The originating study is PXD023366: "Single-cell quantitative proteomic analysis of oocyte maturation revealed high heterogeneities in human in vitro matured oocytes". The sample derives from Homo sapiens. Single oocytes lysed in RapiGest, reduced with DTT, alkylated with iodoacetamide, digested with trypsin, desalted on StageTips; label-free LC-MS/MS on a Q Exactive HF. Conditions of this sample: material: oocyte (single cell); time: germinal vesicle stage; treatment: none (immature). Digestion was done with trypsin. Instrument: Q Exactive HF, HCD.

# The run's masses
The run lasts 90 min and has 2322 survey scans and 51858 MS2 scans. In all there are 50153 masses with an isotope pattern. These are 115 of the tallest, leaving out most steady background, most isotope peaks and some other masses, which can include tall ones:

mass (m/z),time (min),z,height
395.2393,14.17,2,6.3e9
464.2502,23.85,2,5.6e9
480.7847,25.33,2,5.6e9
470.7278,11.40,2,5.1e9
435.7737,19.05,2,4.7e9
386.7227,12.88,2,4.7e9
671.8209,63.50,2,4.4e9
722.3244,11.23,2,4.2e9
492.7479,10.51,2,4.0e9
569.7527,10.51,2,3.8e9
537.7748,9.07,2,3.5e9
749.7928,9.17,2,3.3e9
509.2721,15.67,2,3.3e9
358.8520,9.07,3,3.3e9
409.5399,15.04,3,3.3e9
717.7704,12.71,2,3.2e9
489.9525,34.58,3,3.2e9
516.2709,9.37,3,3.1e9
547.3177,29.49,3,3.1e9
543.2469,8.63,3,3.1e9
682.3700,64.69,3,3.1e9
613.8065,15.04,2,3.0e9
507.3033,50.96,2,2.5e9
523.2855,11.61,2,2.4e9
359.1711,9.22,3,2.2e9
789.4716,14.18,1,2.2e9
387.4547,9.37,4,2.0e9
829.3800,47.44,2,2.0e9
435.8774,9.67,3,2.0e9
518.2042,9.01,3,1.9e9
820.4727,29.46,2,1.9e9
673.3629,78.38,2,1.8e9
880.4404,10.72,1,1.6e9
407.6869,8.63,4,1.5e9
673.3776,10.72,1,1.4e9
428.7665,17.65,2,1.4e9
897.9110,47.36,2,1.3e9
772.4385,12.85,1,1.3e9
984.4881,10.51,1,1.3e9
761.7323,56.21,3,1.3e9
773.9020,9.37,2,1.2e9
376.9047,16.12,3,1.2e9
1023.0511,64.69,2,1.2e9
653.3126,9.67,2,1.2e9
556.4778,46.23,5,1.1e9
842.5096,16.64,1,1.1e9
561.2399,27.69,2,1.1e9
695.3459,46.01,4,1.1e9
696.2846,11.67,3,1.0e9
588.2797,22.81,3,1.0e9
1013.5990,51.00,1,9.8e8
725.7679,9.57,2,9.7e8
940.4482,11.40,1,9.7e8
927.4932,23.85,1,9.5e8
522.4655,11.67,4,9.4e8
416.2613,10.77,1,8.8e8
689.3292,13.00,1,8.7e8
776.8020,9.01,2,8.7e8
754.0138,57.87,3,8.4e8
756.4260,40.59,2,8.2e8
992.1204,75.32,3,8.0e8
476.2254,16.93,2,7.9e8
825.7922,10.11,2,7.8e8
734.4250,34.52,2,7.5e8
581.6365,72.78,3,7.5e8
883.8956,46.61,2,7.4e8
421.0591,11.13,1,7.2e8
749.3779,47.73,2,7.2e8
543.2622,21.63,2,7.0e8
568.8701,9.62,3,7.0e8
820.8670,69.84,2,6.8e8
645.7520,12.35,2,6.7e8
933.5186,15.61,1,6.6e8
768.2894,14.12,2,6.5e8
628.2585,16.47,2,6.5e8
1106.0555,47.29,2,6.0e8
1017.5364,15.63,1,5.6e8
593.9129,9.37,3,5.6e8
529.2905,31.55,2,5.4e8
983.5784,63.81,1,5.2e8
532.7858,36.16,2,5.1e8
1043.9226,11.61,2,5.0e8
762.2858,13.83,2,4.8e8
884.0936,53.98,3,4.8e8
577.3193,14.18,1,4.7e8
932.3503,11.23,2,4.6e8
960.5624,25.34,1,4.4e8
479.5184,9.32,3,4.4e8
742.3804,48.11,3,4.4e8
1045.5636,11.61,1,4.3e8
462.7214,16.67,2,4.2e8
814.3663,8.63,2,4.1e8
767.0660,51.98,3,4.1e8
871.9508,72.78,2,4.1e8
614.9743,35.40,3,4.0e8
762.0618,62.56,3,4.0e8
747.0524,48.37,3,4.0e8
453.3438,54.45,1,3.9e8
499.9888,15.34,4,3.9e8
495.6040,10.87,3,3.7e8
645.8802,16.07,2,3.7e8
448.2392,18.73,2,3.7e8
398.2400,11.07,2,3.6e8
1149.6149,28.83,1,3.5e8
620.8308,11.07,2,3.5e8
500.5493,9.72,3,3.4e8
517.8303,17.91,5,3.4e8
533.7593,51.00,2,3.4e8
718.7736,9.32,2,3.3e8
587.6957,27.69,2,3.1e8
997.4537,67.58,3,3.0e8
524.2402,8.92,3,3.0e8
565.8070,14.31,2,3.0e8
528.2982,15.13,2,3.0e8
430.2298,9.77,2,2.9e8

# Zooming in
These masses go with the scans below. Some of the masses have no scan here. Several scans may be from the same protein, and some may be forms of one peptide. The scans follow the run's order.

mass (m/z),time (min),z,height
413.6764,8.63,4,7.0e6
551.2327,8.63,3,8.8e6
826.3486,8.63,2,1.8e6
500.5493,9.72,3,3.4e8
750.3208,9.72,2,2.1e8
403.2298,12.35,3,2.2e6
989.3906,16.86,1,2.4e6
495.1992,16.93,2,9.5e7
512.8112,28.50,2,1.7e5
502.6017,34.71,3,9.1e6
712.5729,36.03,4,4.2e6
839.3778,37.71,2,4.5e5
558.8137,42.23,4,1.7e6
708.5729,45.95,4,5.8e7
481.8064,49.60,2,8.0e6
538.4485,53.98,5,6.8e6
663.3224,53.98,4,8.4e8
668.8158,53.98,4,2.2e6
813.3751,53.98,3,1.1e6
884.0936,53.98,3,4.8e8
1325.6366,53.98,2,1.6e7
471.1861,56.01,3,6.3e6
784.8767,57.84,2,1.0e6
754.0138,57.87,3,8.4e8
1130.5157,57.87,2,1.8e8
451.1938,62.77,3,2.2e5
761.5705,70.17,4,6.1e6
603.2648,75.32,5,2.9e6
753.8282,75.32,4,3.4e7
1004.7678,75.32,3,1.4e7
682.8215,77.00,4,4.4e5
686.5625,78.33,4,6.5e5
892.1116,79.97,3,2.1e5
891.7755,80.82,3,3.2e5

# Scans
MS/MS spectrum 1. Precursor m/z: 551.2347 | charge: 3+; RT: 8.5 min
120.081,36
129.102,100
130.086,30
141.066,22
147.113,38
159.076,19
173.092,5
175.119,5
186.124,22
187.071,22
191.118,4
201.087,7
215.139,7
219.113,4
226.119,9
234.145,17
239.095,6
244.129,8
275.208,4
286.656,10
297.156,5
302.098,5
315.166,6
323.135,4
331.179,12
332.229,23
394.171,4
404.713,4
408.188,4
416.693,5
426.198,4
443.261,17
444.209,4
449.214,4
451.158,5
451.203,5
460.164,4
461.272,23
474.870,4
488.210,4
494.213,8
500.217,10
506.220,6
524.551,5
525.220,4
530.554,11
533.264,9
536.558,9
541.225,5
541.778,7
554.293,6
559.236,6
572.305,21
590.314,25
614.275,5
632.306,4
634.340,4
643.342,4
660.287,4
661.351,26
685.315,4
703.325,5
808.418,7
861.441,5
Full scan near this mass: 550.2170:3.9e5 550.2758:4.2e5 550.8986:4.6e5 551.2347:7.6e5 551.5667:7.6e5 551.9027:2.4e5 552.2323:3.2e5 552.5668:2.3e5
Labelled peaks:
y1: 147.113
y2: 275.208
y3: 332.229
y4: 461.272
y5: 614.275
y6: 685.315
y7 2+: 416.693
b2: 187.071
b3: 302.098
b5: 559.236
b6: 660.287
y1-H2O: 129.102
y1-NH3: 130.086
y4-H2O: 443.261
b5-H2O: 541.225
a2: 159.076
internal EGK-H2O: 297.156
internal EGK: 315.166
immonium F: 120.081
Call: ADDKETC[+57.0215]FAEEGKK with an aluminium ion in place of three protons (+23.958 Da) (unlocalised) (confidence 0.90)

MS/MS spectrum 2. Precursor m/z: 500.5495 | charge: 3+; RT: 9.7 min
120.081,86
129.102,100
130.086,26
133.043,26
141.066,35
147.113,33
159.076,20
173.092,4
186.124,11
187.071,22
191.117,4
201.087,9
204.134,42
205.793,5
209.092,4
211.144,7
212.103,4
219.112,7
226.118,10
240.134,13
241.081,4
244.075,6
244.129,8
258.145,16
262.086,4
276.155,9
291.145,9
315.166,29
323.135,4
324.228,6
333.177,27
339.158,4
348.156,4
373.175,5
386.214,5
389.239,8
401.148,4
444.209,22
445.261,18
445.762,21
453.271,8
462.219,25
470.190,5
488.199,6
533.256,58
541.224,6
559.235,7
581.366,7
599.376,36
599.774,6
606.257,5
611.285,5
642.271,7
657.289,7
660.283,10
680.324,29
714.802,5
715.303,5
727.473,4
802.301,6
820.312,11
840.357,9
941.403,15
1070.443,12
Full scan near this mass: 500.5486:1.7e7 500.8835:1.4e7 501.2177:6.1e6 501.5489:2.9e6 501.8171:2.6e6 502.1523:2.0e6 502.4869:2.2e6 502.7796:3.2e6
Against scan 1, the neutral mass is about 152.06 Da lighter. Recurring here: that scan's b2, b5, b6 and y1. Shifted by that mass: that scan's y5 to 462.219 (y4 here), y6 to 533.256 (y5 here).
Labelled peaks:
y1: 147.113
y2: 204.134
y3: 333.177
y4: 462.219
y5: 533.256
y6: 680.324
y7: 840.357
y8: 941.403
y9: 1070.443
y10 2+: 599.774
y11 2+: 657.289
y12 2+: 714.802
b2: 187.071
b5: 559.235
b6: 660.283
b7: 820.312
y1-H2O: 129.102
y1-NH3: 130.086
y2-H2O: 186.124
y3-H2O: 315.166
y4-H2O: 444.209
b5-H2O: 541.224
b6-H2O: 642.271
b7-H2O: 802.301
a2: 159.076
internal AE-CO: 173.092
internal FA-CO: 191.117
internal AE: 201.087
internal FA: 219.112
internal KE-H2O: 240.134
internal TC[+57.0215]-H2O: 244.075
internal DK: 244.129
internal KE: 258.145
internal TC[+57.0215]: 262.086
internal FAE: 348.156
internal DKE: 373.175
internal DDKE: 488.199
immonium F: 120.081
immonium C(cam): 133.043
y12 2+ isotope: 715.303
Call: ADDKETC[+57.0215]FAEEGK (confidence 0.99)

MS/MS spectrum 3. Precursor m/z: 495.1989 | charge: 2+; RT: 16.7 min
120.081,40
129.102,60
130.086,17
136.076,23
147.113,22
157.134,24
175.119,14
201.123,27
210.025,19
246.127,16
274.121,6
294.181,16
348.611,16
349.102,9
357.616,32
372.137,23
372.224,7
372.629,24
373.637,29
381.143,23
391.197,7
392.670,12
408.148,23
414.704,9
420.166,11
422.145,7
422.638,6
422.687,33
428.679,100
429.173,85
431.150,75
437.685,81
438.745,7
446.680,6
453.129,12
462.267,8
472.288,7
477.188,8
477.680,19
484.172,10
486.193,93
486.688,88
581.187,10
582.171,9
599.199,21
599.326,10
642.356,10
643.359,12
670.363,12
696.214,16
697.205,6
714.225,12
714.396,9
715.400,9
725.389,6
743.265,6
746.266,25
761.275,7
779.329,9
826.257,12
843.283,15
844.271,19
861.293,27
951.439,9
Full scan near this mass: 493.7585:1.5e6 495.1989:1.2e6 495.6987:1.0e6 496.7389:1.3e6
Labelled peaks:
y1: 147.113
y2: 294.181
y6: 761.275
y6 2+: 381.143
y7 2+: 437.685
b4: 453.129
b5: 582.171
b6: 696.214
b7: 843.283
y1-H2O: 129.102
y1-NH3: 130.086
y3-NH3: 391.197
y6-H2O: 743.265
y6-H2O 2+: 372.137
y6-NH3 2+: 372.629
y7-H2O 2+: 428.679
y7-NH3 2+: 429.173
b7-NH3: 826.257
a2: 201.123
prec-H2O 2+: 486.193
prec-NH3 2+: 486.688
immonium F: 120.081
Call: DLGEENFK, carrying a calcium ion in place of two protons (+37.947 Da) at an undetermined site (confidence 0.90)

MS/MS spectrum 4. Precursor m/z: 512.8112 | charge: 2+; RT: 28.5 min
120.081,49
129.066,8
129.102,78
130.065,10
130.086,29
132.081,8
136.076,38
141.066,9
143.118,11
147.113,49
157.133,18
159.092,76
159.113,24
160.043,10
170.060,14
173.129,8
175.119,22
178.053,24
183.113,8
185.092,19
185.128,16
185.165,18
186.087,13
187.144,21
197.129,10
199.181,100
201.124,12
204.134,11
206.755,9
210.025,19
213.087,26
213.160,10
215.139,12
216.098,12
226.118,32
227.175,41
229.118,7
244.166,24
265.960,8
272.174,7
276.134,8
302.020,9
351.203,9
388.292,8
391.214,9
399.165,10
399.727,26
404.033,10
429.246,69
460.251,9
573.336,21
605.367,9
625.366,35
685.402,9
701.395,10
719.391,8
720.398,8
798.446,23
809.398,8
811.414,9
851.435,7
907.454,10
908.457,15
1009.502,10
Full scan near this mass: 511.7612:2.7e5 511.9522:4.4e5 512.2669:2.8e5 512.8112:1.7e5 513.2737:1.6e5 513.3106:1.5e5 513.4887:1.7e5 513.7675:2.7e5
Labelled peaks:
y1: 175.119
y2: 272.174
y4: 460.251
y5: 573.336
y6: 701.395
y6 2+: 351.203
y7: 798.446
y7 2+: 399.727
b2: 227.175
y7-NH3 2+: 391.214
a2: 199.181
Call: LLPQLTSPR (confidence 0.99)

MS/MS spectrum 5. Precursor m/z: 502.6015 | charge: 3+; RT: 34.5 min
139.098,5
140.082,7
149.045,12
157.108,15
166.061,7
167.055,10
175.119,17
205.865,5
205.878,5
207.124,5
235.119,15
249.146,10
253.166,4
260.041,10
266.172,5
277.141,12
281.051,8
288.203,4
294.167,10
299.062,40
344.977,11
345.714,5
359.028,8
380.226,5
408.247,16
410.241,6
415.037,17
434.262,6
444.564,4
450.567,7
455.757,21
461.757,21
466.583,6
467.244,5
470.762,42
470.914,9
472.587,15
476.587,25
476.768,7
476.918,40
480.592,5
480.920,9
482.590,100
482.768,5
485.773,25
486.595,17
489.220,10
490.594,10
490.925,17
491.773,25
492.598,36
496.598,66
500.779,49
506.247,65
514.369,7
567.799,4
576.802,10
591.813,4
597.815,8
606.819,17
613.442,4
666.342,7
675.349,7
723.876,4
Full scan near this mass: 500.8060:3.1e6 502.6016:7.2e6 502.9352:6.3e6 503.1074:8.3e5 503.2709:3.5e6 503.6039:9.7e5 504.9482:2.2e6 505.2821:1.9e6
Labelled peaks: no ion series assigned
Call: unassigned

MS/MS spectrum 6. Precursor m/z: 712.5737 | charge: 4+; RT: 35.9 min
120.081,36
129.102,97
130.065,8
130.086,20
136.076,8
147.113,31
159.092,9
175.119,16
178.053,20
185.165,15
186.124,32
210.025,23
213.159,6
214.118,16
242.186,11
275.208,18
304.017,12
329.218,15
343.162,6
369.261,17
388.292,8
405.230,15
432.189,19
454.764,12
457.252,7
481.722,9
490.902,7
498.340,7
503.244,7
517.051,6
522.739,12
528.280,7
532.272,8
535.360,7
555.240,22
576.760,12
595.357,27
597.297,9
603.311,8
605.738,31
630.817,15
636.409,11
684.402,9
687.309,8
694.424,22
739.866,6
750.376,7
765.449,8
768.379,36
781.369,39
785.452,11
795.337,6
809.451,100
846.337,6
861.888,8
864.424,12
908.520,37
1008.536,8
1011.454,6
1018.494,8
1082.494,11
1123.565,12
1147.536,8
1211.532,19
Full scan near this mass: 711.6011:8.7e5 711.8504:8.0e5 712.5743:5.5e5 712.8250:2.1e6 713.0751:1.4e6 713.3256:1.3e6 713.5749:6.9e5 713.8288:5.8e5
Labelled peaks: no ion series assigned
Call: not identified

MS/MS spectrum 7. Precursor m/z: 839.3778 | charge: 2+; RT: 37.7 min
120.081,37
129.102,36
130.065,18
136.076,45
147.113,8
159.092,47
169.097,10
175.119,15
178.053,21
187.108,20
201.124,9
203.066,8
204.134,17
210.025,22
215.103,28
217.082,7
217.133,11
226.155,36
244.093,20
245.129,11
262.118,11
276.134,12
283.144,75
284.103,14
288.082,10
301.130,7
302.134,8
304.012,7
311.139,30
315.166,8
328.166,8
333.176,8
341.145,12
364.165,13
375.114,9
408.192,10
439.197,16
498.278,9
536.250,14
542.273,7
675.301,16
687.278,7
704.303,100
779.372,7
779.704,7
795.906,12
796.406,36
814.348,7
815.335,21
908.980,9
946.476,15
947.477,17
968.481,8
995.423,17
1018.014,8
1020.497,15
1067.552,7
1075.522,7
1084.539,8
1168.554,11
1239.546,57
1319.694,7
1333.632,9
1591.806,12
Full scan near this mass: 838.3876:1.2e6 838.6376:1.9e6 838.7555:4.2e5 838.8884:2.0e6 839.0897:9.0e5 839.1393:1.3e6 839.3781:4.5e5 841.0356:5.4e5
Labelled peaks:
y1: 147.113
y2: 204.134
y3: 364.165
y6: 704.303
y8: 995.423
y10: 1239.546
b2: 311.139
b3: 439.197
b4: 536.250
y1-H2O: 129.102
y2-NH3: 187.108
y6-NH3: 687.278
y7-H2O: 814.348
y7-NH3: 815.335
y11-H2O 2+: 675.301
a2: 283.144
internal PF-CO: 217.133
internal NE: 244.093
internal PF: 245.129
internal FQ: 276.134
internal PNE: 341.145
internal PFY: 408.192
immonium F: 120.081
immonium Y: 136.076
Call: YFQPFYQPNEC[+57.0215]GK (confidence 0.99)

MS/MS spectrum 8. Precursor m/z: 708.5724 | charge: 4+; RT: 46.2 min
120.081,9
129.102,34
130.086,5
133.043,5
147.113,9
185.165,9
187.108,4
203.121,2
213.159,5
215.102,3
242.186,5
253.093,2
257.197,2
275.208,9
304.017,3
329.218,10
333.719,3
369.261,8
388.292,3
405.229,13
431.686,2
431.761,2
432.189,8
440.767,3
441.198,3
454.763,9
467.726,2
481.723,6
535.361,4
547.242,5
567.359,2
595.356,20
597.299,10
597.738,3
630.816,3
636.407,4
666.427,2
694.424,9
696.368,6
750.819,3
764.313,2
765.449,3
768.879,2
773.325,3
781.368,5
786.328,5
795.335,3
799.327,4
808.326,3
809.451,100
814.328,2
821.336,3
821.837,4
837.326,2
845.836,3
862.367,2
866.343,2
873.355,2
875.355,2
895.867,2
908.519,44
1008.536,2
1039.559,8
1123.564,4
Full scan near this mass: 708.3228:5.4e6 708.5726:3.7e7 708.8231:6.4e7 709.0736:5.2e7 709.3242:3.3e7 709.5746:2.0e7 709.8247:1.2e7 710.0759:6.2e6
Labelled peaks: no ion series assigned
Call: none found

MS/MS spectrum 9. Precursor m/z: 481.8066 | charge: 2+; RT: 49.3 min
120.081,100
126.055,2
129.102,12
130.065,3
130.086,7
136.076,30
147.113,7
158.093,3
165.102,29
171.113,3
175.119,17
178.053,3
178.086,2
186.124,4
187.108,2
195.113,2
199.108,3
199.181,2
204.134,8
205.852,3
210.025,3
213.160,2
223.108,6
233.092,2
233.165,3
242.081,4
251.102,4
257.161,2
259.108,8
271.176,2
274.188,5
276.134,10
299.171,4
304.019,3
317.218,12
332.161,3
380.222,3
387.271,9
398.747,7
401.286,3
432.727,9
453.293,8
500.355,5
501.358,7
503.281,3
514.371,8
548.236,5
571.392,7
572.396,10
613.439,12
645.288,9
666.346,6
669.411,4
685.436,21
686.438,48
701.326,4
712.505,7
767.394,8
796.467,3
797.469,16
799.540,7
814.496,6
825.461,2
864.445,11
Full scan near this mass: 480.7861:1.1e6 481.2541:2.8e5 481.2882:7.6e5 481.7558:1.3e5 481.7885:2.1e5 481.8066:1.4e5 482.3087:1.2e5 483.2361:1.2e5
Labelled peaks:
y1: 175.119
y3: 401.286
y4: 514.371
y5: 613.439
y6: 712.505
y7: 799.540
b2: 251.102
y1-NH3: 158.093
y2-NH3: 271.176
b2-H2O: 233.092
b3-H2O: 332.161
a2: 223.108
immonium Y: 136.076
Call: YSVVLLLR (confidence 0.99)

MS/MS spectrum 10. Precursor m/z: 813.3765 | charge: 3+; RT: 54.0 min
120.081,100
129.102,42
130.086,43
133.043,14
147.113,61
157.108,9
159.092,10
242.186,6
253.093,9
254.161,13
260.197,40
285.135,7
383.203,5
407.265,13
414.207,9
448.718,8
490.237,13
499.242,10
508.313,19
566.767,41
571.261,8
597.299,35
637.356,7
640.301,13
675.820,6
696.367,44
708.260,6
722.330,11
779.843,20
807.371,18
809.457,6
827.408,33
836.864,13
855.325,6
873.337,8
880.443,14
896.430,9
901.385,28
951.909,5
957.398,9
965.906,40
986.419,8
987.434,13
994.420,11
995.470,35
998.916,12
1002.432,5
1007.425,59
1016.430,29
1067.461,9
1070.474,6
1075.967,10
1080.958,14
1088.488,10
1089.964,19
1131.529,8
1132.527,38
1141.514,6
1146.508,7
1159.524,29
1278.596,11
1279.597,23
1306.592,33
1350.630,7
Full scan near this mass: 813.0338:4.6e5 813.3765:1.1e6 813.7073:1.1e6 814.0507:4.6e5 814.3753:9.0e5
Labelled peaks:
y1: 147.113
y2: 260.197
y3: 407.265
y4: 508.313
y5: 637.356
y7: 880.443
y8: 995.470
y9: 1132.527
y9 2+: 566.767
y10: 1279.597
y10 2+: 640.301
y11: 1350.630
y11 2+: 675.820
y19 2+: 1141.514
b2: 254.161
b3: 383.203
b5: 597.299
b6: 696.367
b7: 827.408
b7 2+: 414.207
b8: 987.434
b9: 1088.488
b10: 1159.524
b11: 1306.592
b12 2+: 722.330
b13 2+: 779.843
b14 2+: 836.864
b15 2+: 901.385
b16 2+: 965.906
b17 2+: 1016.430
b18 2+: 1089.964
b19 2+: 1146.508
y1-H2O: 129.102
y1-NH3: 130.086
y2-H2O: 242.186
b9-H2O: 1070.474
b10-H2O 2+: 571.261
b16-NH3 2+: 957.398
b17-H2O 2+: 1007.425
b18-H2O 2+: 1080.958
a10: 1131.529
a11: 1278.596
prec-H2O 3+: 807.371
internal HD: 253.093
internal FH: 285.135
immonium F: 120.081
immonium C(cam): 133.043
Call: RPEVDVMC[+57.0215]TAFHDNEETFLK (confidence 0.99)

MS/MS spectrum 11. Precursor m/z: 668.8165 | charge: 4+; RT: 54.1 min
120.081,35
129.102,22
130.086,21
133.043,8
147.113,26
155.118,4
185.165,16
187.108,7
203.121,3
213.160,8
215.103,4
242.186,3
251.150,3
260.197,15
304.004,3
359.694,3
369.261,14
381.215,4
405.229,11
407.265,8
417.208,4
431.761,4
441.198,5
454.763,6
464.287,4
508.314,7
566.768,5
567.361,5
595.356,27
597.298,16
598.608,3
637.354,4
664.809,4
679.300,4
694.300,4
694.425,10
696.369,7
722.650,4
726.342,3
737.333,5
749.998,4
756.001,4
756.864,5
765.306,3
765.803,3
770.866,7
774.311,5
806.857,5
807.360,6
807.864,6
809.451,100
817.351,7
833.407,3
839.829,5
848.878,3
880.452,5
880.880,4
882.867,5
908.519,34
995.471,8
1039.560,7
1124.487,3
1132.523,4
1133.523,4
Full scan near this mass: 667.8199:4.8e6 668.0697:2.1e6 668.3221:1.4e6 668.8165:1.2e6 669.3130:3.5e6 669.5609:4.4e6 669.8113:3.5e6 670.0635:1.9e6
Labelled peaks: no ion series assigned
Call: unidentified

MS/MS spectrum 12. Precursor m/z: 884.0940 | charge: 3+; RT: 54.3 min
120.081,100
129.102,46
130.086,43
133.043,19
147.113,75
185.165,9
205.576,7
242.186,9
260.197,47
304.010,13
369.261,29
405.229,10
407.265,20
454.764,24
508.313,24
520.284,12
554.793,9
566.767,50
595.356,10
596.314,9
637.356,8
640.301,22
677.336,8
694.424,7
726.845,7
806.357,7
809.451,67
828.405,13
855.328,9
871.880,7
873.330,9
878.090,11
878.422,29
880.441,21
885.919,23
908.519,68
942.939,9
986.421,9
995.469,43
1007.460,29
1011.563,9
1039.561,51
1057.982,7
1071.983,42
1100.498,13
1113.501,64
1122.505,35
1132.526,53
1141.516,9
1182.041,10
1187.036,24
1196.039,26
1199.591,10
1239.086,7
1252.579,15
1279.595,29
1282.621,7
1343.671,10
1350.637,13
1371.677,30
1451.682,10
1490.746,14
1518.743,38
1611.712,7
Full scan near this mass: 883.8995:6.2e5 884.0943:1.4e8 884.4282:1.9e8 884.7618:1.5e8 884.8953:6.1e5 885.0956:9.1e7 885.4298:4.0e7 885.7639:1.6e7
Against scan 10, this peptide measures about 212.15 Da heavier. The two peak together, so the shorter may have broken off the longer in the ion source. The peaks in common include scan 10's y7, y8, y9, y9 2+, y10, y10 2+, y11 and y19 2+. Moved by the same mass, divided by the ion's charge: scan 10's b3 to 595.356 (b5 here), b5 to 809.451 (b7 here), b6 to 908.519 (b8 here), b7 to 1039.561 (b9 here), b7 2+ to 520.284 (b9 2+ here).
Labelled peaks:
y1: 147.113
y2: 260.197
y3: 407.265
y4: 508.313
y5: 637.356
y7: 880.441
y8: 995.469
y9: 1132.526
y9 2+: 566.767
y10: 1279.595
y10 2+: 640.301
y11: 1350.637
y12: 1451.682
y13: 1611.712
y13 2+: 806.357
y14 2+: 871.880
y19 2+: 1141.516
b3: 369.261
b5: 595.356
b6: 694.424
b7: 809.451
b7 2+: 405.229
b8: 908.519
b8 2+: 454.764
b9: 1039.561
b9 2+: 520.284
b10: 1199.591
b12: 1371.677
b13: 1518.743
b14 2+: 828.405
b15 2+: 885.919
b16 2+: 942.939
b17 2+: 1007.460
b18 2+: 1071.983
b19 2+: 1122.505
b20 2+: 1196.039
b21 2+: 1252.579
y1-H2O: 129.102
y1-NH3: 130.086
y2-H2O: 242.186
b11-H2O: 1282.621
b12-H2O 2+: 677.336
b19-H2O 2+: 1113.501
b20-H2O 2+: 1187.036
a2: 185.165
a9: 1011.563
a13: 1490.746
prec-H2O 3+: 878.090
prec-NH3 3+: 878.422
immonium F: 120.081
immonium C(cam): 133.043
Call: LVRPEVDVMC[+57.0215]TAFHDNEETFLK (confidence 0.99)

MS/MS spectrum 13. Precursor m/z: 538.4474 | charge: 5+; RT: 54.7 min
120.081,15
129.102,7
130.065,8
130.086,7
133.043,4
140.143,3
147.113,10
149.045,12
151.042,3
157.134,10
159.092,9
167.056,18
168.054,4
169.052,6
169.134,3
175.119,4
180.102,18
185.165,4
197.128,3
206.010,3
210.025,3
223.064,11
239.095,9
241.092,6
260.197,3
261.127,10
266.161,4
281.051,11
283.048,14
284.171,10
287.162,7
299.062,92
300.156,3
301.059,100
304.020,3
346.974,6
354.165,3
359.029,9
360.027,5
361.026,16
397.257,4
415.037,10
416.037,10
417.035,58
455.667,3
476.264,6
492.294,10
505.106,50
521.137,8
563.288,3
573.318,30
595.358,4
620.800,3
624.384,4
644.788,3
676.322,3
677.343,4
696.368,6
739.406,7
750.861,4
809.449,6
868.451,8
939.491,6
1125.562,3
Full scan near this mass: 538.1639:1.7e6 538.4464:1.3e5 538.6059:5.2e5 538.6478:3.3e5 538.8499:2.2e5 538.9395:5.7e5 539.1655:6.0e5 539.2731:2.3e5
Labelled peaks:
y1: 147.113
y2: 260.197
b5: 595.358
b7: 809.449
y1-H2O: 129.102
y1-NH3: 130.086
b12-H2O 2+: 677.343
b13-H2O 2+: 750.861
a2: 185.165
immonium F: 120.081
immonium C(cam): 133.043
Call: LVRPEVDVMC[+57.0215]TAFHDNEETFLK with a calcium ion in place of two protons (+37.947 Da); the site is not settled (confidence 0.40)

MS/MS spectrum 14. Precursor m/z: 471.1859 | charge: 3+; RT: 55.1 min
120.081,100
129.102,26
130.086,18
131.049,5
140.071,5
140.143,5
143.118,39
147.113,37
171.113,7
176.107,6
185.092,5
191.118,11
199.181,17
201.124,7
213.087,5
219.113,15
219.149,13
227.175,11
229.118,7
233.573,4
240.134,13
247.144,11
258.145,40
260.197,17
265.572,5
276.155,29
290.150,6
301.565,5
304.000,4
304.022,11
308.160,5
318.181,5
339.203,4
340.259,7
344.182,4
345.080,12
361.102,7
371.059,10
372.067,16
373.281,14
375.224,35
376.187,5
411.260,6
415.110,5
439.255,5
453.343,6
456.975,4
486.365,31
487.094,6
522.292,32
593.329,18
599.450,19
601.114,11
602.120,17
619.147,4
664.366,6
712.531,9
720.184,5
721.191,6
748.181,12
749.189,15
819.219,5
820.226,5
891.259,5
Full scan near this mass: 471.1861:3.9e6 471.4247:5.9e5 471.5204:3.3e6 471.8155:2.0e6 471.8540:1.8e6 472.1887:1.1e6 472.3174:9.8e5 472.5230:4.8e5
Labelled peaks:
y1: 147.113
y2: 276.155
y3: 375.224
y4: 522.292
y5: 593.329
y6: 664.366
b2: 171.113
b5: 601.114
b6: 748.181
b7: 819.219
y1-H2O: 129.102
y1-NH3: 130.086
y2-H2O: 258.145
a2: 143.118
a3: 290.150
a6: 720.184
internal FA-CO: 191.118
internal VE-CO: 201.124
internal FA: 219.113
internal FV-CO: 219.149
internal VE: 229.118
internal FV: 247.144
internal AFV: 318.181
internal FVE: 376.187
immonium F: 120.081
b7 isotope: 820.226
Call: AVM[+15.9949]DDFAAFVEK, carrying an iron(III) ion in place of three protons (+52.911 Da) at an undetermined site (confidence 0.90)

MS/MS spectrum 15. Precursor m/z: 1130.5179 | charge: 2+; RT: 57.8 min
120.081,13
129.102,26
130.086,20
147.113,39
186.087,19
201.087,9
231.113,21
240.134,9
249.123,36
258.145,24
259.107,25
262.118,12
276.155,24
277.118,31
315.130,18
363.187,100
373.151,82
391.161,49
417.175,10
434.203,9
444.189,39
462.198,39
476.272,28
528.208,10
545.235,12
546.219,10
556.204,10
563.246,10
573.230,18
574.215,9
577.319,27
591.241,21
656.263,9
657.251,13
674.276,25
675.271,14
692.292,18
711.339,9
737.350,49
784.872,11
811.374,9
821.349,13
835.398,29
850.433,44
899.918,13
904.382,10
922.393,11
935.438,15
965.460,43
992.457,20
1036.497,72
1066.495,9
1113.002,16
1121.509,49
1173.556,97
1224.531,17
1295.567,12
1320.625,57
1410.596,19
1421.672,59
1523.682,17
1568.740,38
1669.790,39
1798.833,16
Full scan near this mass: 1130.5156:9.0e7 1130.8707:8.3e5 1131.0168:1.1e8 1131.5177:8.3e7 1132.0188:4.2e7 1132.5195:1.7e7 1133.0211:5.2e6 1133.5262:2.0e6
Labelled peaks:
y1: 147.113
y2: 276.155
y3: 363.187
y4: 476.272
y5: 577.319
y6: 737.350
y7: 850.433
y8: 965.460
y9: 1036.497
y10: 1173.556
y11: 1320.625
y12: 1421.672
y12 2+: 711.339
y13: 1568.740
y13 2+: 784.872
y14: 1669.790
y14 2+: 835.398
y15: 1798.833
y15 2+: 899.918
y16 2+: 935.438
y17 2+: 992.457
b2: 277.118
b3: 391.161
b4: 462.198
b5: 591.241
b6: 692.292
b10: 1224.531
b11: 1295.567
b12: 1410.596
b13: 1523.682
y1-H2O: 129.102
y1-NH3: 130.086
y2-H2O: 258.145
b2-H2O: 259.107
b3-H2O: 373.151
b4-H2O: 444.189
b5-H2O: 573.230
b5-NH3: 574.215
b6-H2O: 674.276
b7-H2O: 821.349
b8-H2O: 922.393
a2: 249.123
a4: 434.203
a5: 563.246
prec-H2O 2+: 1121.509
internal NA: 186.087
internal AE: 201.087
internal FN: 262.118
internal NAE: 315.130
immonium F: 120.081
Call: EFNAETFTFHADIC[+57.0215]TLSEK (confidence 0.99)

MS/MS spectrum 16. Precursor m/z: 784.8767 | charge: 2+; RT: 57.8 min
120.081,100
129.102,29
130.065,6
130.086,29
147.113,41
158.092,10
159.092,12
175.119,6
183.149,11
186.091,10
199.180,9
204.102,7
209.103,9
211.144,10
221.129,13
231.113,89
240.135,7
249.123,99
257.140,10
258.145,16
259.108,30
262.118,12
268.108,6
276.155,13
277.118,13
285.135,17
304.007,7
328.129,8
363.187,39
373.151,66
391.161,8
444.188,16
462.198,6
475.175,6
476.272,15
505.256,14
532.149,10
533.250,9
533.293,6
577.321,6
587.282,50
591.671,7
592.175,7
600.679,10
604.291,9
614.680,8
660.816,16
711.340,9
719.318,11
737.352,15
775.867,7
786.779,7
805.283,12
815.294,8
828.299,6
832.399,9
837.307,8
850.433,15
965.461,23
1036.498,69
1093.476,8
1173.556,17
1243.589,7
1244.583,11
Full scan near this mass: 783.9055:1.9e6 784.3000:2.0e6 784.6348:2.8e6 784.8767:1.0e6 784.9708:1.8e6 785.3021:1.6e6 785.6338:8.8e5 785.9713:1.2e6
Against scan 15, the neutral mass is about 691.28 Da lighter. Shared peaks include that scan's y4, y5, y6, y7, y8, y9, y10 and y12 2+. Shifted by that mass: that scan's b10 to 533.250 (b4 here), b11 to 604.291 (b5 here), b12 to 719.318 (b6 here), b13 to 832.399 (b7 here).
Labelled peaks:
y1: 147.113
y2: 276.155
y3: 363.187
y4: 476.272
y5: 577.321
y6: 737.352
y7: 850.433
y8: 965.461
y9: 1036.498
y10: 1173.556
y10 2+: 587.282
y11 2+: 660.816
y12 2+: 711.340
b2: 249.123
b4: 533.250
b5: 604.291
b6: 719.318
b7: 832.399
b9: 1093.476
y1-H2O: 129.102
y1-NH3: 130.086
y2-H2O: 258.145
b2-H2O: 231.113
a2: 221.129
a4: 505.256
prec-H2O 2+: 775.867
internal HA: 209.103
internal FH-CO: 257.140
internal FH: 285.135
internal C[+57.0215]TLS: 462.198
immonium F: 120.081
Call: FTFHADIC[+57.0215]TLSEK (confidence 0.99)

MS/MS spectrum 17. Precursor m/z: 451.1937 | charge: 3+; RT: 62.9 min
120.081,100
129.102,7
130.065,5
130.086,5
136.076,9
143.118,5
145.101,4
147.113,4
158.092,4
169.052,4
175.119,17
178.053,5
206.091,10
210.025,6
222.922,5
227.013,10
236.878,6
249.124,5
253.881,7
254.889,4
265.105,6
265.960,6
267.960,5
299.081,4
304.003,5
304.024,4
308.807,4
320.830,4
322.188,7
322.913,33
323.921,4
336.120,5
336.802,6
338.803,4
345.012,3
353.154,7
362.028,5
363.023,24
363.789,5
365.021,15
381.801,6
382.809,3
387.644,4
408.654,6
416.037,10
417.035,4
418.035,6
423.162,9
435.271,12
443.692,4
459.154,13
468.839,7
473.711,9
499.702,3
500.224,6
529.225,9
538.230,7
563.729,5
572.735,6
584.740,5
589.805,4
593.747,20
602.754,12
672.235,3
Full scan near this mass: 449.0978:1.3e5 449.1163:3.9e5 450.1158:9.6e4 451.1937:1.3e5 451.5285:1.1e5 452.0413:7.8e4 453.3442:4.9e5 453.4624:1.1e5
Labelled peaks:
y1: 175.119
y2: 322.188
y3: 435.271
y7 2+: 473.711
y8 2+: 538.230
y9 2+: 602.754
y1-NH3: 158.092
y6-NH3 2+: 408.654
y8-H2O 2+: 529.225
y9-H2O 2+: 593.747
a2: 249.124
immonium F: 120.081
Call: FEELNMDLFR + a calcium ion in place of two protons (+37.947 Da) (site open) (confidence 0.90)

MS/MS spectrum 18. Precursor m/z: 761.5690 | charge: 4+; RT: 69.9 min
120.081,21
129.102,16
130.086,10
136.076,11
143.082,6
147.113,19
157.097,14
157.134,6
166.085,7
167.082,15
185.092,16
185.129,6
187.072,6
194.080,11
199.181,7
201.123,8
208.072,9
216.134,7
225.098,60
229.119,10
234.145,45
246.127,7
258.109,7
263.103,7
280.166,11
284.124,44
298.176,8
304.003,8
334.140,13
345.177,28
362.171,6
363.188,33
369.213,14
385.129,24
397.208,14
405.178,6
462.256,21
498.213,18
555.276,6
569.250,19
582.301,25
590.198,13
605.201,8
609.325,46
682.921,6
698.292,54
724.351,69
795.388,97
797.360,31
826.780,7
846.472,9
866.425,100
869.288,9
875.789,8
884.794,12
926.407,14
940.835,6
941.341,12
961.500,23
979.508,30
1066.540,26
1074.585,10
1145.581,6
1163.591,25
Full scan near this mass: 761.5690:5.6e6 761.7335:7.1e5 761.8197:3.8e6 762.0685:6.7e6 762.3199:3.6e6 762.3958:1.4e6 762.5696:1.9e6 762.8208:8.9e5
Labelled peaks:
y1: 147.113
y2: 234.145
y3: 363.188
y4: 462.256
y5: 609.325
y6: 724.351
y7: 795.388
y8: 866.425
y9: 979.508
y10: 1066.540
y11: 1163.591
y11 2+: 582.301
b2: 225.098
b3: 385.129
b4: 498.213
b5: 569.250
b6: 698.292
b7: 797.360
b8: 926.407
b14 2+: 826.780
b16 2+: 940.835
y1-H2O: 129.102
y1-NH3: 130.086
y2-H2O: 216.134
y3-H2O: 345.177
y9-H2O: 961.500
y11-H2O: 1145.581
internal AA: 143.082
internal PS-CO: 157.097
internal IA-CO: 157.134
internal PS-H2O: 167.082
internal PS: 185.092
internal IA: 185.129
internal AD: 187.072
internal SL: 201.123
internal EV: 229.119
internal AAD: 258.109
internal DF: 263.103
internal LPS-H2O: 280.166
internal PAD: 284.124
internal LPS: 298.176
internal ADF: 334.140
internal DFV: 362.171
internal PSLA: 369.213
internal PADL: 397.208
internal AADF: 405.178
internal PSLAAD: 555.276
immonium F: 120.081
b16 2+ isotope: 941.341
Call: SHC[+57.0215]IAEVENDEM[+15.9949]PADLPSLAADFVESK with an iron(III) ion in place of three protons (+52.911 Da); the site is not settled (confidence 0.90)

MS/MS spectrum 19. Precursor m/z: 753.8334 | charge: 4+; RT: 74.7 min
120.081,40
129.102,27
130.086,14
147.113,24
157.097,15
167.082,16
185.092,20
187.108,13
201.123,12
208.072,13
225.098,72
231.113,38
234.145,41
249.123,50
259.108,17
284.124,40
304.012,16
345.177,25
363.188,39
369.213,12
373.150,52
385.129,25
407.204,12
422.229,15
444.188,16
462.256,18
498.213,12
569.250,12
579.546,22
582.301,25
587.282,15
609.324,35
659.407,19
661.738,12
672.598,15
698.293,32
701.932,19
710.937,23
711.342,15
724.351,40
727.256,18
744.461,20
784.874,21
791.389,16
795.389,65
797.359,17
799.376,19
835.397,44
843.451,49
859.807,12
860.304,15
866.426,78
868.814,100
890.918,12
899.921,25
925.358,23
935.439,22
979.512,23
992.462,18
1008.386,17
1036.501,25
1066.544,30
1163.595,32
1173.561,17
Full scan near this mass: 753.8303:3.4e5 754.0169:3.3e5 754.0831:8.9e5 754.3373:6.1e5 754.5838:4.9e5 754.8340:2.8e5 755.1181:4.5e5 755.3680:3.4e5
Against scan 18, the neutral mass is about 30.94 Da lighter. Recurring here: that scan's y5, y6, y7, y8, y9, y10, y11 and y11 2+. Shifted by that mass, divided by the ion's charge: scan 18's b16 2+ to 925.358.
Labelled peaks:
y1: 147.113
y2: 234.145
y3: 363.188
y4: 462.256
y5: 609.324
y6: 724.351
y7: 795.389
y8: 866.426
y9: 979.512
y10: 1066.544
y11: 1163.595
y11 2+: 582.301
b2: 225.098
b3: 385.129
b4: 498.213
b5: 569.250
b6: 698.293
b7: 797.359
b11 2+: 661.738
b12 2+: 727.256
b15 2+: 868.814
b16 2+: 925.358
y1-H2O: 129.102
y1-NH3: 130.086
y3-H2O: 345.177
b15-H2O 2+: 859.807
b15-NH3 2+: 860.304
internal PS-CO: 157.097
internal PS-H2O: 167.082
internal PS: 185.092
internal SL: 201.123
internal PAD: 284.124
internal PSLA: 369.213
immonium F: 120.081
Call: SHC[+57.0215]IAEVENDEMPADLPSLAADFVESK + a potassium ion in place of a proton (+37.956 Da) (site open) (confidence 0.90)

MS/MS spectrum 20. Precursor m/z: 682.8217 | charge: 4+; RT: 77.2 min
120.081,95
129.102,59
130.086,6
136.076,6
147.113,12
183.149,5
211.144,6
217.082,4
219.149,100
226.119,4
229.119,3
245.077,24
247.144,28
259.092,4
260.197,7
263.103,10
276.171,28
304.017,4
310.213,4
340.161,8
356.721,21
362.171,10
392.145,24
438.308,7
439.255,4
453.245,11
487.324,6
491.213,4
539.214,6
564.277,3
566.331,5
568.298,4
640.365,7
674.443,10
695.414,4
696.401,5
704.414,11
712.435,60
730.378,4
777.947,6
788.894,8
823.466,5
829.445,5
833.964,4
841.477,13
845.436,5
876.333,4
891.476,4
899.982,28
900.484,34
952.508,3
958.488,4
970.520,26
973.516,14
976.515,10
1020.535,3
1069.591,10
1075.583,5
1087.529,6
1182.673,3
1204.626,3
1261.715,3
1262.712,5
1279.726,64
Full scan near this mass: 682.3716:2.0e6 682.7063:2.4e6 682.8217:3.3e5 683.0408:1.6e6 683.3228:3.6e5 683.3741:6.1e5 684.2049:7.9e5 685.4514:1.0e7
Labelled peaks: no ion series assigned
Call: unassigned

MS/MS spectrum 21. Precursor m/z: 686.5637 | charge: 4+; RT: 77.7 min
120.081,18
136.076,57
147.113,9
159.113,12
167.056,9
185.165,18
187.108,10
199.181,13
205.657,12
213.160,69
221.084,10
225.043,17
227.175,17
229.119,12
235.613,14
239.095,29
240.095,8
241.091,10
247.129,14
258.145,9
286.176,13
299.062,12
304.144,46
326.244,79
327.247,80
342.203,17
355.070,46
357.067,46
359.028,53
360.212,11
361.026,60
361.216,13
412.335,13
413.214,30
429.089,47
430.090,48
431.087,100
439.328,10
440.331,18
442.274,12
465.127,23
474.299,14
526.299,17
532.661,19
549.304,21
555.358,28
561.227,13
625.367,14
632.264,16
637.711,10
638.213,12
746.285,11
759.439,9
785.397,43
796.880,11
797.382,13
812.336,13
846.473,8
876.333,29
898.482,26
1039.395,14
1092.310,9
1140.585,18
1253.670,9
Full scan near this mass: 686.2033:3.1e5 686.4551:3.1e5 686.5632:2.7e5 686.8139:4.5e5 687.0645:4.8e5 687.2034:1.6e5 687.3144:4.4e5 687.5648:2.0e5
Labelled peaks:
y1: 147.113
y3: 413.214
y4: 526.299
y5: 625.367
y6: 785.397
y7: 898.482
y9: 1140.585
y10: 1253.670
b2: 304.144
b4: 561.227
b5: 632.264
b7 2+: 465.127
b8: 1092.310
y2-H2O: 258.145
b10-H2O 2+: 637.711
internal SVV: 286.176
immonium Y: 136.076
b10-H2O 2+ isotope: 638.213
Call: RM[+15.9949]PC[+57.0215]AEDYLSVVLNQLC[+57.0215]VLHEK plus an iron(III) ion in place of three protons (+52.911 Da), site not determined (confidence 0.90)

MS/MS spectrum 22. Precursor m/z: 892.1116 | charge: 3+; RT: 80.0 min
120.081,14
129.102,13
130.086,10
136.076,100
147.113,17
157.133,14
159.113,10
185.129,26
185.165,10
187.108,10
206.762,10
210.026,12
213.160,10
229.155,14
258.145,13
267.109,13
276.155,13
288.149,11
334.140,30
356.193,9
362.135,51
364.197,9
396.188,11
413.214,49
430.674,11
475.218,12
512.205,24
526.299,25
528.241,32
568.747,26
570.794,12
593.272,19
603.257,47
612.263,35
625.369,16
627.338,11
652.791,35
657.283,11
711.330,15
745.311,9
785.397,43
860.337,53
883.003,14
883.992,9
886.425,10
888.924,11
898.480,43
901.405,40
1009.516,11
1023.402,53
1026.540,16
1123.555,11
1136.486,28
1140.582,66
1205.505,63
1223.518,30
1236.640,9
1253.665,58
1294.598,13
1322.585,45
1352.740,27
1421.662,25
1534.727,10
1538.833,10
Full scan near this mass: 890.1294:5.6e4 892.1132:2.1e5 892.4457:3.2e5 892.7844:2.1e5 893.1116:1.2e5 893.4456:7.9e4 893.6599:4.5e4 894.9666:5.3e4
Relative to scan 21, the neutral mass is about 68.91 Da lighter. The peaks in common include scan 21's y1, y3, y4, y5, y6, y7, y9 and y10. Moved by the same mass, divided by the ion's charge: scan 21's b7 2+ to 430.674, b8 to 1023.402.
Labelled peaks:
y1: 147.113
y2: 276.155
y3: 413.214
y4: 526.299
y5: 625.369
y6: 785.397
y7: 898.480
y8: 1026.540
y9: 1140.582
y9 2+: 570.794
y10: 1253.665
y10 2+: 627.338
y11: 1352.740
y13: 1538.833
b2: 288.149
b6: 745.311
b7: 860.337
b7 2+: 430.674
b8: 1023.402
b8 2+: 512.205
b9: 1136.486
b9 2+: 568.747
b10: 1223.518
b10 2+: 612.263
b11: 1322.585
b12: 1421.662
b12 2+: 711.330
b13: 1534.727
b15 2+: 888.924
y1-H2O: 129.102
y1-NH3: 130.086
y2-H2O: 258.145
y3-NH3: 396.188
y8-NH3: 1009.516
y9-NH3: 1123.555
y10-NH3: 1236.640
b10-H2O: 1205.505
b10-H2O 2+: 603.257
b11-H2O 2+: 652.791
a11: 1294.598
internal SV-CO: 159.113
internal VL-CO: 185.165
internal SV: 187.108
internal VL: 213.160
internal HE: 267.109
internal LNQ: 356.193
immonium Y: 136.076
Call: RMPC[+57.0215]AEDYLSVVLNQLC[+57.0215]VLHEK (confidence 0.99)

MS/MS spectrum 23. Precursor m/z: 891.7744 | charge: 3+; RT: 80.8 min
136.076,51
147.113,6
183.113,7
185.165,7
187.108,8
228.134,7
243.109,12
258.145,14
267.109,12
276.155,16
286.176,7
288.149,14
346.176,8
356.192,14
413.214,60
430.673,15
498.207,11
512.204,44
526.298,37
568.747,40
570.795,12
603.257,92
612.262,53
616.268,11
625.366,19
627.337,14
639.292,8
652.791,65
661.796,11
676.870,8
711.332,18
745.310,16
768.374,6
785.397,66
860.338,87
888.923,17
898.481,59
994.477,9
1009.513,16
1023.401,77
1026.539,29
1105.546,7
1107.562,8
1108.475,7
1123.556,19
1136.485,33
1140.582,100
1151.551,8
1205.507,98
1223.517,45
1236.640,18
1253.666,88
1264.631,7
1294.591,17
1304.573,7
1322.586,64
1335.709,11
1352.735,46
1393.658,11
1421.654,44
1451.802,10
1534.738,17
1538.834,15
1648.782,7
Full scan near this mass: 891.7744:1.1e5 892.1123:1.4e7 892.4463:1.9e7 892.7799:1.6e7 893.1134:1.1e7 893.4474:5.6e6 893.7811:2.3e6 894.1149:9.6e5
Labelled peaks: no ion series assigned
Call: none found

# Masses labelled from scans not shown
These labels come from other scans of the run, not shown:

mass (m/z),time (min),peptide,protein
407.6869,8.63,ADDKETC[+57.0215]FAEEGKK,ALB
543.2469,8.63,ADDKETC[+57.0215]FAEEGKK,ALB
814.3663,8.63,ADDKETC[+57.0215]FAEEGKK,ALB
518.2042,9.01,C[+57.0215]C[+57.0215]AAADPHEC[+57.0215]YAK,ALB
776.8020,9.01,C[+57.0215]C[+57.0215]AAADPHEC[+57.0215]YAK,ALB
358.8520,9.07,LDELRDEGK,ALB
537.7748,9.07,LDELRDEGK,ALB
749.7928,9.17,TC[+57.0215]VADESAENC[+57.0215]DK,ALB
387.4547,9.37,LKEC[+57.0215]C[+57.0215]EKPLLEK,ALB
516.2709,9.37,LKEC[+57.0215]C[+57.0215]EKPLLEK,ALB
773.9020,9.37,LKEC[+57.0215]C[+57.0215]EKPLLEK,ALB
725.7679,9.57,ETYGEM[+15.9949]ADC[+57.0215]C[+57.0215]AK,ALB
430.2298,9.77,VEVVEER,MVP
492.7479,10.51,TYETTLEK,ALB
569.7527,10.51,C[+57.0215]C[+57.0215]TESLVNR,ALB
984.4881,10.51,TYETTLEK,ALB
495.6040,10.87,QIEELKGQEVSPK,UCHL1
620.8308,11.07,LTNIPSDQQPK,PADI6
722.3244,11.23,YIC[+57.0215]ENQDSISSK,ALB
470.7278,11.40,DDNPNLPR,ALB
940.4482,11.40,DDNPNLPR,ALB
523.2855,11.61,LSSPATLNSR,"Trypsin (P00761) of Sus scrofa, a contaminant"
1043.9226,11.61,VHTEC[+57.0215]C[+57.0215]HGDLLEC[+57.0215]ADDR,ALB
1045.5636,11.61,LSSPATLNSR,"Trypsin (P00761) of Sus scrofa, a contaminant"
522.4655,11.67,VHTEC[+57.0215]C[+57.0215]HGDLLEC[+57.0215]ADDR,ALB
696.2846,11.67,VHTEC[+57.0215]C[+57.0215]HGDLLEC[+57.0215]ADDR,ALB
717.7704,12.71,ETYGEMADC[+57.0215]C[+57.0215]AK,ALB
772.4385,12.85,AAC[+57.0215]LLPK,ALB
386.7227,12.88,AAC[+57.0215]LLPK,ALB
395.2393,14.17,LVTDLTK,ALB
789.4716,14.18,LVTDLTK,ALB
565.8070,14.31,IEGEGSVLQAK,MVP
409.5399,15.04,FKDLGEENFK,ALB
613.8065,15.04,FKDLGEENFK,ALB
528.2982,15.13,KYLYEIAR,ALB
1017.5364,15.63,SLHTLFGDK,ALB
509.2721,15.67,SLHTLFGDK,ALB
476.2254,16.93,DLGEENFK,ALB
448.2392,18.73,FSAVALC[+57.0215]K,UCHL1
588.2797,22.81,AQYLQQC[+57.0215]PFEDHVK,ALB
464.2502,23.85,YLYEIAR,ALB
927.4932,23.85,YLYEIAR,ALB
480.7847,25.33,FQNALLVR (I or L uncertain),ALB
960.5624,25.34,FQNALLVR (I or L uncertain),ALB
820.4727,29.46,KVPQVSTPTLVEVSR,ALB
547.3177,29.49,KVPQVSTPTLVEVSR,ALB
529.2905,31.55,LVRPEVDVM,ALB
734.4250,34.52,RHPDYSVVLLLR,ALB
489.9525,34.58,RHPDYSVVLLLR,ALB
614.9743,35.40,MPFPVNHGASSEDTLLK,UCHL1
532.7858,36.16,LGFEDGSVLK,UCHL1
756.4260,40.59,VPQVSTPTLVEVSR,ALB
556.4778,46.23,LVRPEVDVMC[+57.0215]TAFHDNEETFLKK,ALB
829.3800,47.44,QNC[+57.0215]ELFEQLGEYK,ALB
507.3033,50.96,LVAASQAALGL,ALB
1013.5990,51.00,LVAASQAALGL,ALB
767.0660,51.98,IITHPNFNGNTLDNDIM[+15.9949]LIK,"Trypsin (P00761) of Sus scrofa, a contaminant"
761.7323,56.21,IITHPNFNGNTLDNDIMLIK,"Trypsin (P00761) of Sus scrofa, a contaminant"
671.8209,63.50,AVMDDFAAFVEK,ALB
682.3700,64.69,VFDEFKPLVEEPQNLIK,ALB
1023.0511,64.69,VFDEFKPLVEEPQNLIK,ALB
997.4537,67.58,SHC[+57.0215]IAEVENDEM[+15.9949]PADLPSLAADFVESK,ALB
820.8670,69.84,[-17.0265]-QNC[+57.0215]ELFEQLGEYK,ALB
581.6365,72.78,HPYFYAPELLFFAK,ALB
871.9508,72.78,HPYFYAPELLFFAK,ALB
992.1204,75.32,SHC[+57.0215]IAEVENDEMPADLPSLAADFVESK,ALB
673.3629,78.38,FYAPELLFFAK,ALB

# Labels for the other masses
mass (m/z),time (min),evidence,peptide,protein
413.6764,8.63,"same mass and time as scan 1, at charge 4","ADDKETC[+57.0215]FAEEGKK, carrying an aluminium ion in place of three protons (+23.958 Da) at an undetermined site",ALB
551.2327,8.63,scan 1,ADDKETC[+57.0215]FAEEGKK with an aluminium ion in place of three protons (+23.958 Da) (unlocalised),ALB
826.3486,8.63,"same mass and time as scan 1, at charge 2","ADDKETC[+57.0215]FAEEGKK and an aluminium ion in place of three protons (+23.958 Da), position not fixed by the fragments",ALB
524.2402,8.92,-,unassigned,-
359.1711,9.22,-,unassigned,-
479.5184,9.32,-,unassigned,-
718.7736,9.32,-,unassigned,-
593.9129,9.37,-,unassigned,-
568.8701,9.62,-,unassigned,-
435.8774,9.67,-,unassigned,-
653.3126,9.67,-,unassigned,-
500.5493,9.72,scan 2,ADDKETC[+57.0215]FAEEGK,ALB
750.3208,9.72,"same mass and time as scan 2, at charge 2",ADDKETC[+57.0215]FAEEGK,ALB
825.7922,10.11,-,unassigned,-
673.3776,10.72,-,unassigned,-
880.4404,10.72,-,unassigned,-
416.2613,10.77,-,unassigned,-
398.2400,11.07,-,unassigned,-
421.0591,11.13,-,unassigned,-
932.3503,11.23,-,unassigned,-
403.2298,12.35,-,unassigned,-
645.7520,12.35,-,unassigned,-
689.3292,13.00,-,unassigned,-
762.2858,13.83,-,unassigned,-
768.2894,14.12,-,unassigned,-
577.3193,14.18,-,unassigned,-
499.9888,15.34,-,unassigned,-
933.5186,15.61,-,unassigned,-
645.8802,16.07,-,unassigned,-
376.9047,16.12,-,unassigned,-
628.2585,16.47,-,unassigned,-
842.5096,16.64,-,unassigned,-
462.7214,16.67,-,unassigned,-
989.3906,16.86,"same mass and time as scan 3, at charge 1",DLGEENFK with a calcium ion in place of two protons (+37.947 Da); the site is not settled,ALB
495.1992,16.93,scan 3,"DLGEENFK plus a calcium ion in place of two protons (+37.947 Da), site not determined",ALB
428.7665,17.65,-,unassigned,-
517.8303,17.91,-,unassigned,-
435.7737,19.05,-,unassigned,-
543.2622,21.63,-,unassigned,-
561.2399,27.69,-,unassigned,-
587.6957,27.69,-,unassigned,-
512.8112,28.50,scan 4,LLPQLTSPR,CAND1
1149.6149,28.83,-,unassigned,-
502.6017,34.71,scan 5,unassigned,-
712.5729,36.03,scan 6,unassigned,-
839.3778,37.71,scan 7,YFQPFYQPNEC[+57.0215]GK,KDM1B
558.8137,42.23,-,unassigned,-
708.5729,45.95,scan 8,unassigned,-
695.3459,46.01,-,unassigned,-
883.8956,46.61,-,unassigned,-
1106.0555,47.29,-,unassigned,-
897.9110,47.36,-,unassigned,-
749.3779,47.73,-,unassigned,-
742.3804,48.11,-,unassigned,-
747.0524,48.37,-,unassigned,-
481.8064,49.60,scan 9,YSVVLLLR,ALB
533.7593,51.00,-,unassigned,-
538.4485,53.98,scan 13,"LVRPEVDVMC[+57.0215]TAFHDNEETFLK and a calcium ion in place of two protons (+37.947 Da), position not fixed by the fragments (only a guess)","ALB, if the peptide is right"
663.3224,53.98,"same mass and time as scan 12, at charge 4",LVRPEVDVMC[+57.0215]TAFHDNEETFLK,ALB
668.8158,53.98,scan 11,unassigned,-
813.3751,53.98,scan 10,RPEVDVMC[+57.0215]TAFHDNEETFLK,ALB
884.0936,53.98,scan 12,LVRPEVDVMC[+57.0215]TAFHDNEETFLK,ALB
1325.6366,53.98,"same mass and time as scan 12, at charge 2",LVRPEVDVMC[+57.0215]TAFHDNEETFLK,ALB
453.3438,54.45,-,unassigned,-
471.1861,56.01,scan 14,"AVM[+15.9949]DDFAAFVEK and an iron(III) ion in place of three protons (+52.911 Da), position not fixed by the fragments",ALB
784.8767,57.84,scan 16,FTFHADIC[+57.0215]TLSEK,ALB
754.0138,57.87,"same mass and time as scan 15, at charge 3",EFNAETFTFHADIC[+57.0215]TLSEK,ALB
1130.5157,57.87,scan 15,EFNAETFTFHADIC[+57.0215]TLSEK,ALB
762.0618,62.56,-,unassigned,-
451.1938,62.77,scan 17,"FEELNMDLFR plus a calcium ion in place of two protons (+37.947 Da), site not determined",HSPA5
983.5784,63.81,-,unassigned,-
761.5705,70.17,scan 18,SHC[+57.0215]IAEVENDEM[+15.9949]PADLPSLAADFVESK + an iron(III) ion in place of three protons (+52.911 Da) (site open),ALB
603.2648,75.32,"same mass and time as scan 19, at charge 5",SHC[+57.0215]IAEVENDEMPADLPSLAADFVESK with a potassium ion in place of a proton (+37.956 Da); the site is not settled,ALB
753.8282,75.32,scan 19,"SHC[+57.0215]IAEVENDEMPADLPSLAADFVESK and a potassium ion in place of a proton (+37.956 Da), position not fixed by the fragments",ALB
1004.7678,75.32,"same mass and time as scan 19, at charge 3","SHC[+57.0215]IAEVENDEMPADLPSLAADFVESK plus a potassium ion in place of a proton (+37.956 Da), site not determined",ALB
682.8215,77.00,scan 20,unassigned,-
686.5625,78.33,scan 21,RM[+15.9949]PC[+57.0215]AEDYLSVVLNQLC[+57.0215]VLHEK + an iron(III) ion in place of three protons (+52.911 Da) (site open),ALB
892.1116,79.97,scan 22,RMPC[+57.0215]AEDYLSVVLNQLC[+57.0215]VLHEK,ALB
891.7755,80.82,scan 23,unassigned,-

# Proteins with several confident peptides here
- Scans 1, 2, 3, 9, 10, 12, 14, 15, 16, 18, 19, 21 and 22: 11 peptides of Albumin (ALB, P02768). These scans cover residues 37-44, 139-160, 311-337, 365-372, 469-490, 525-543, 570-581 and 585-598 of its 609 residues. Scan 13 may belong here too.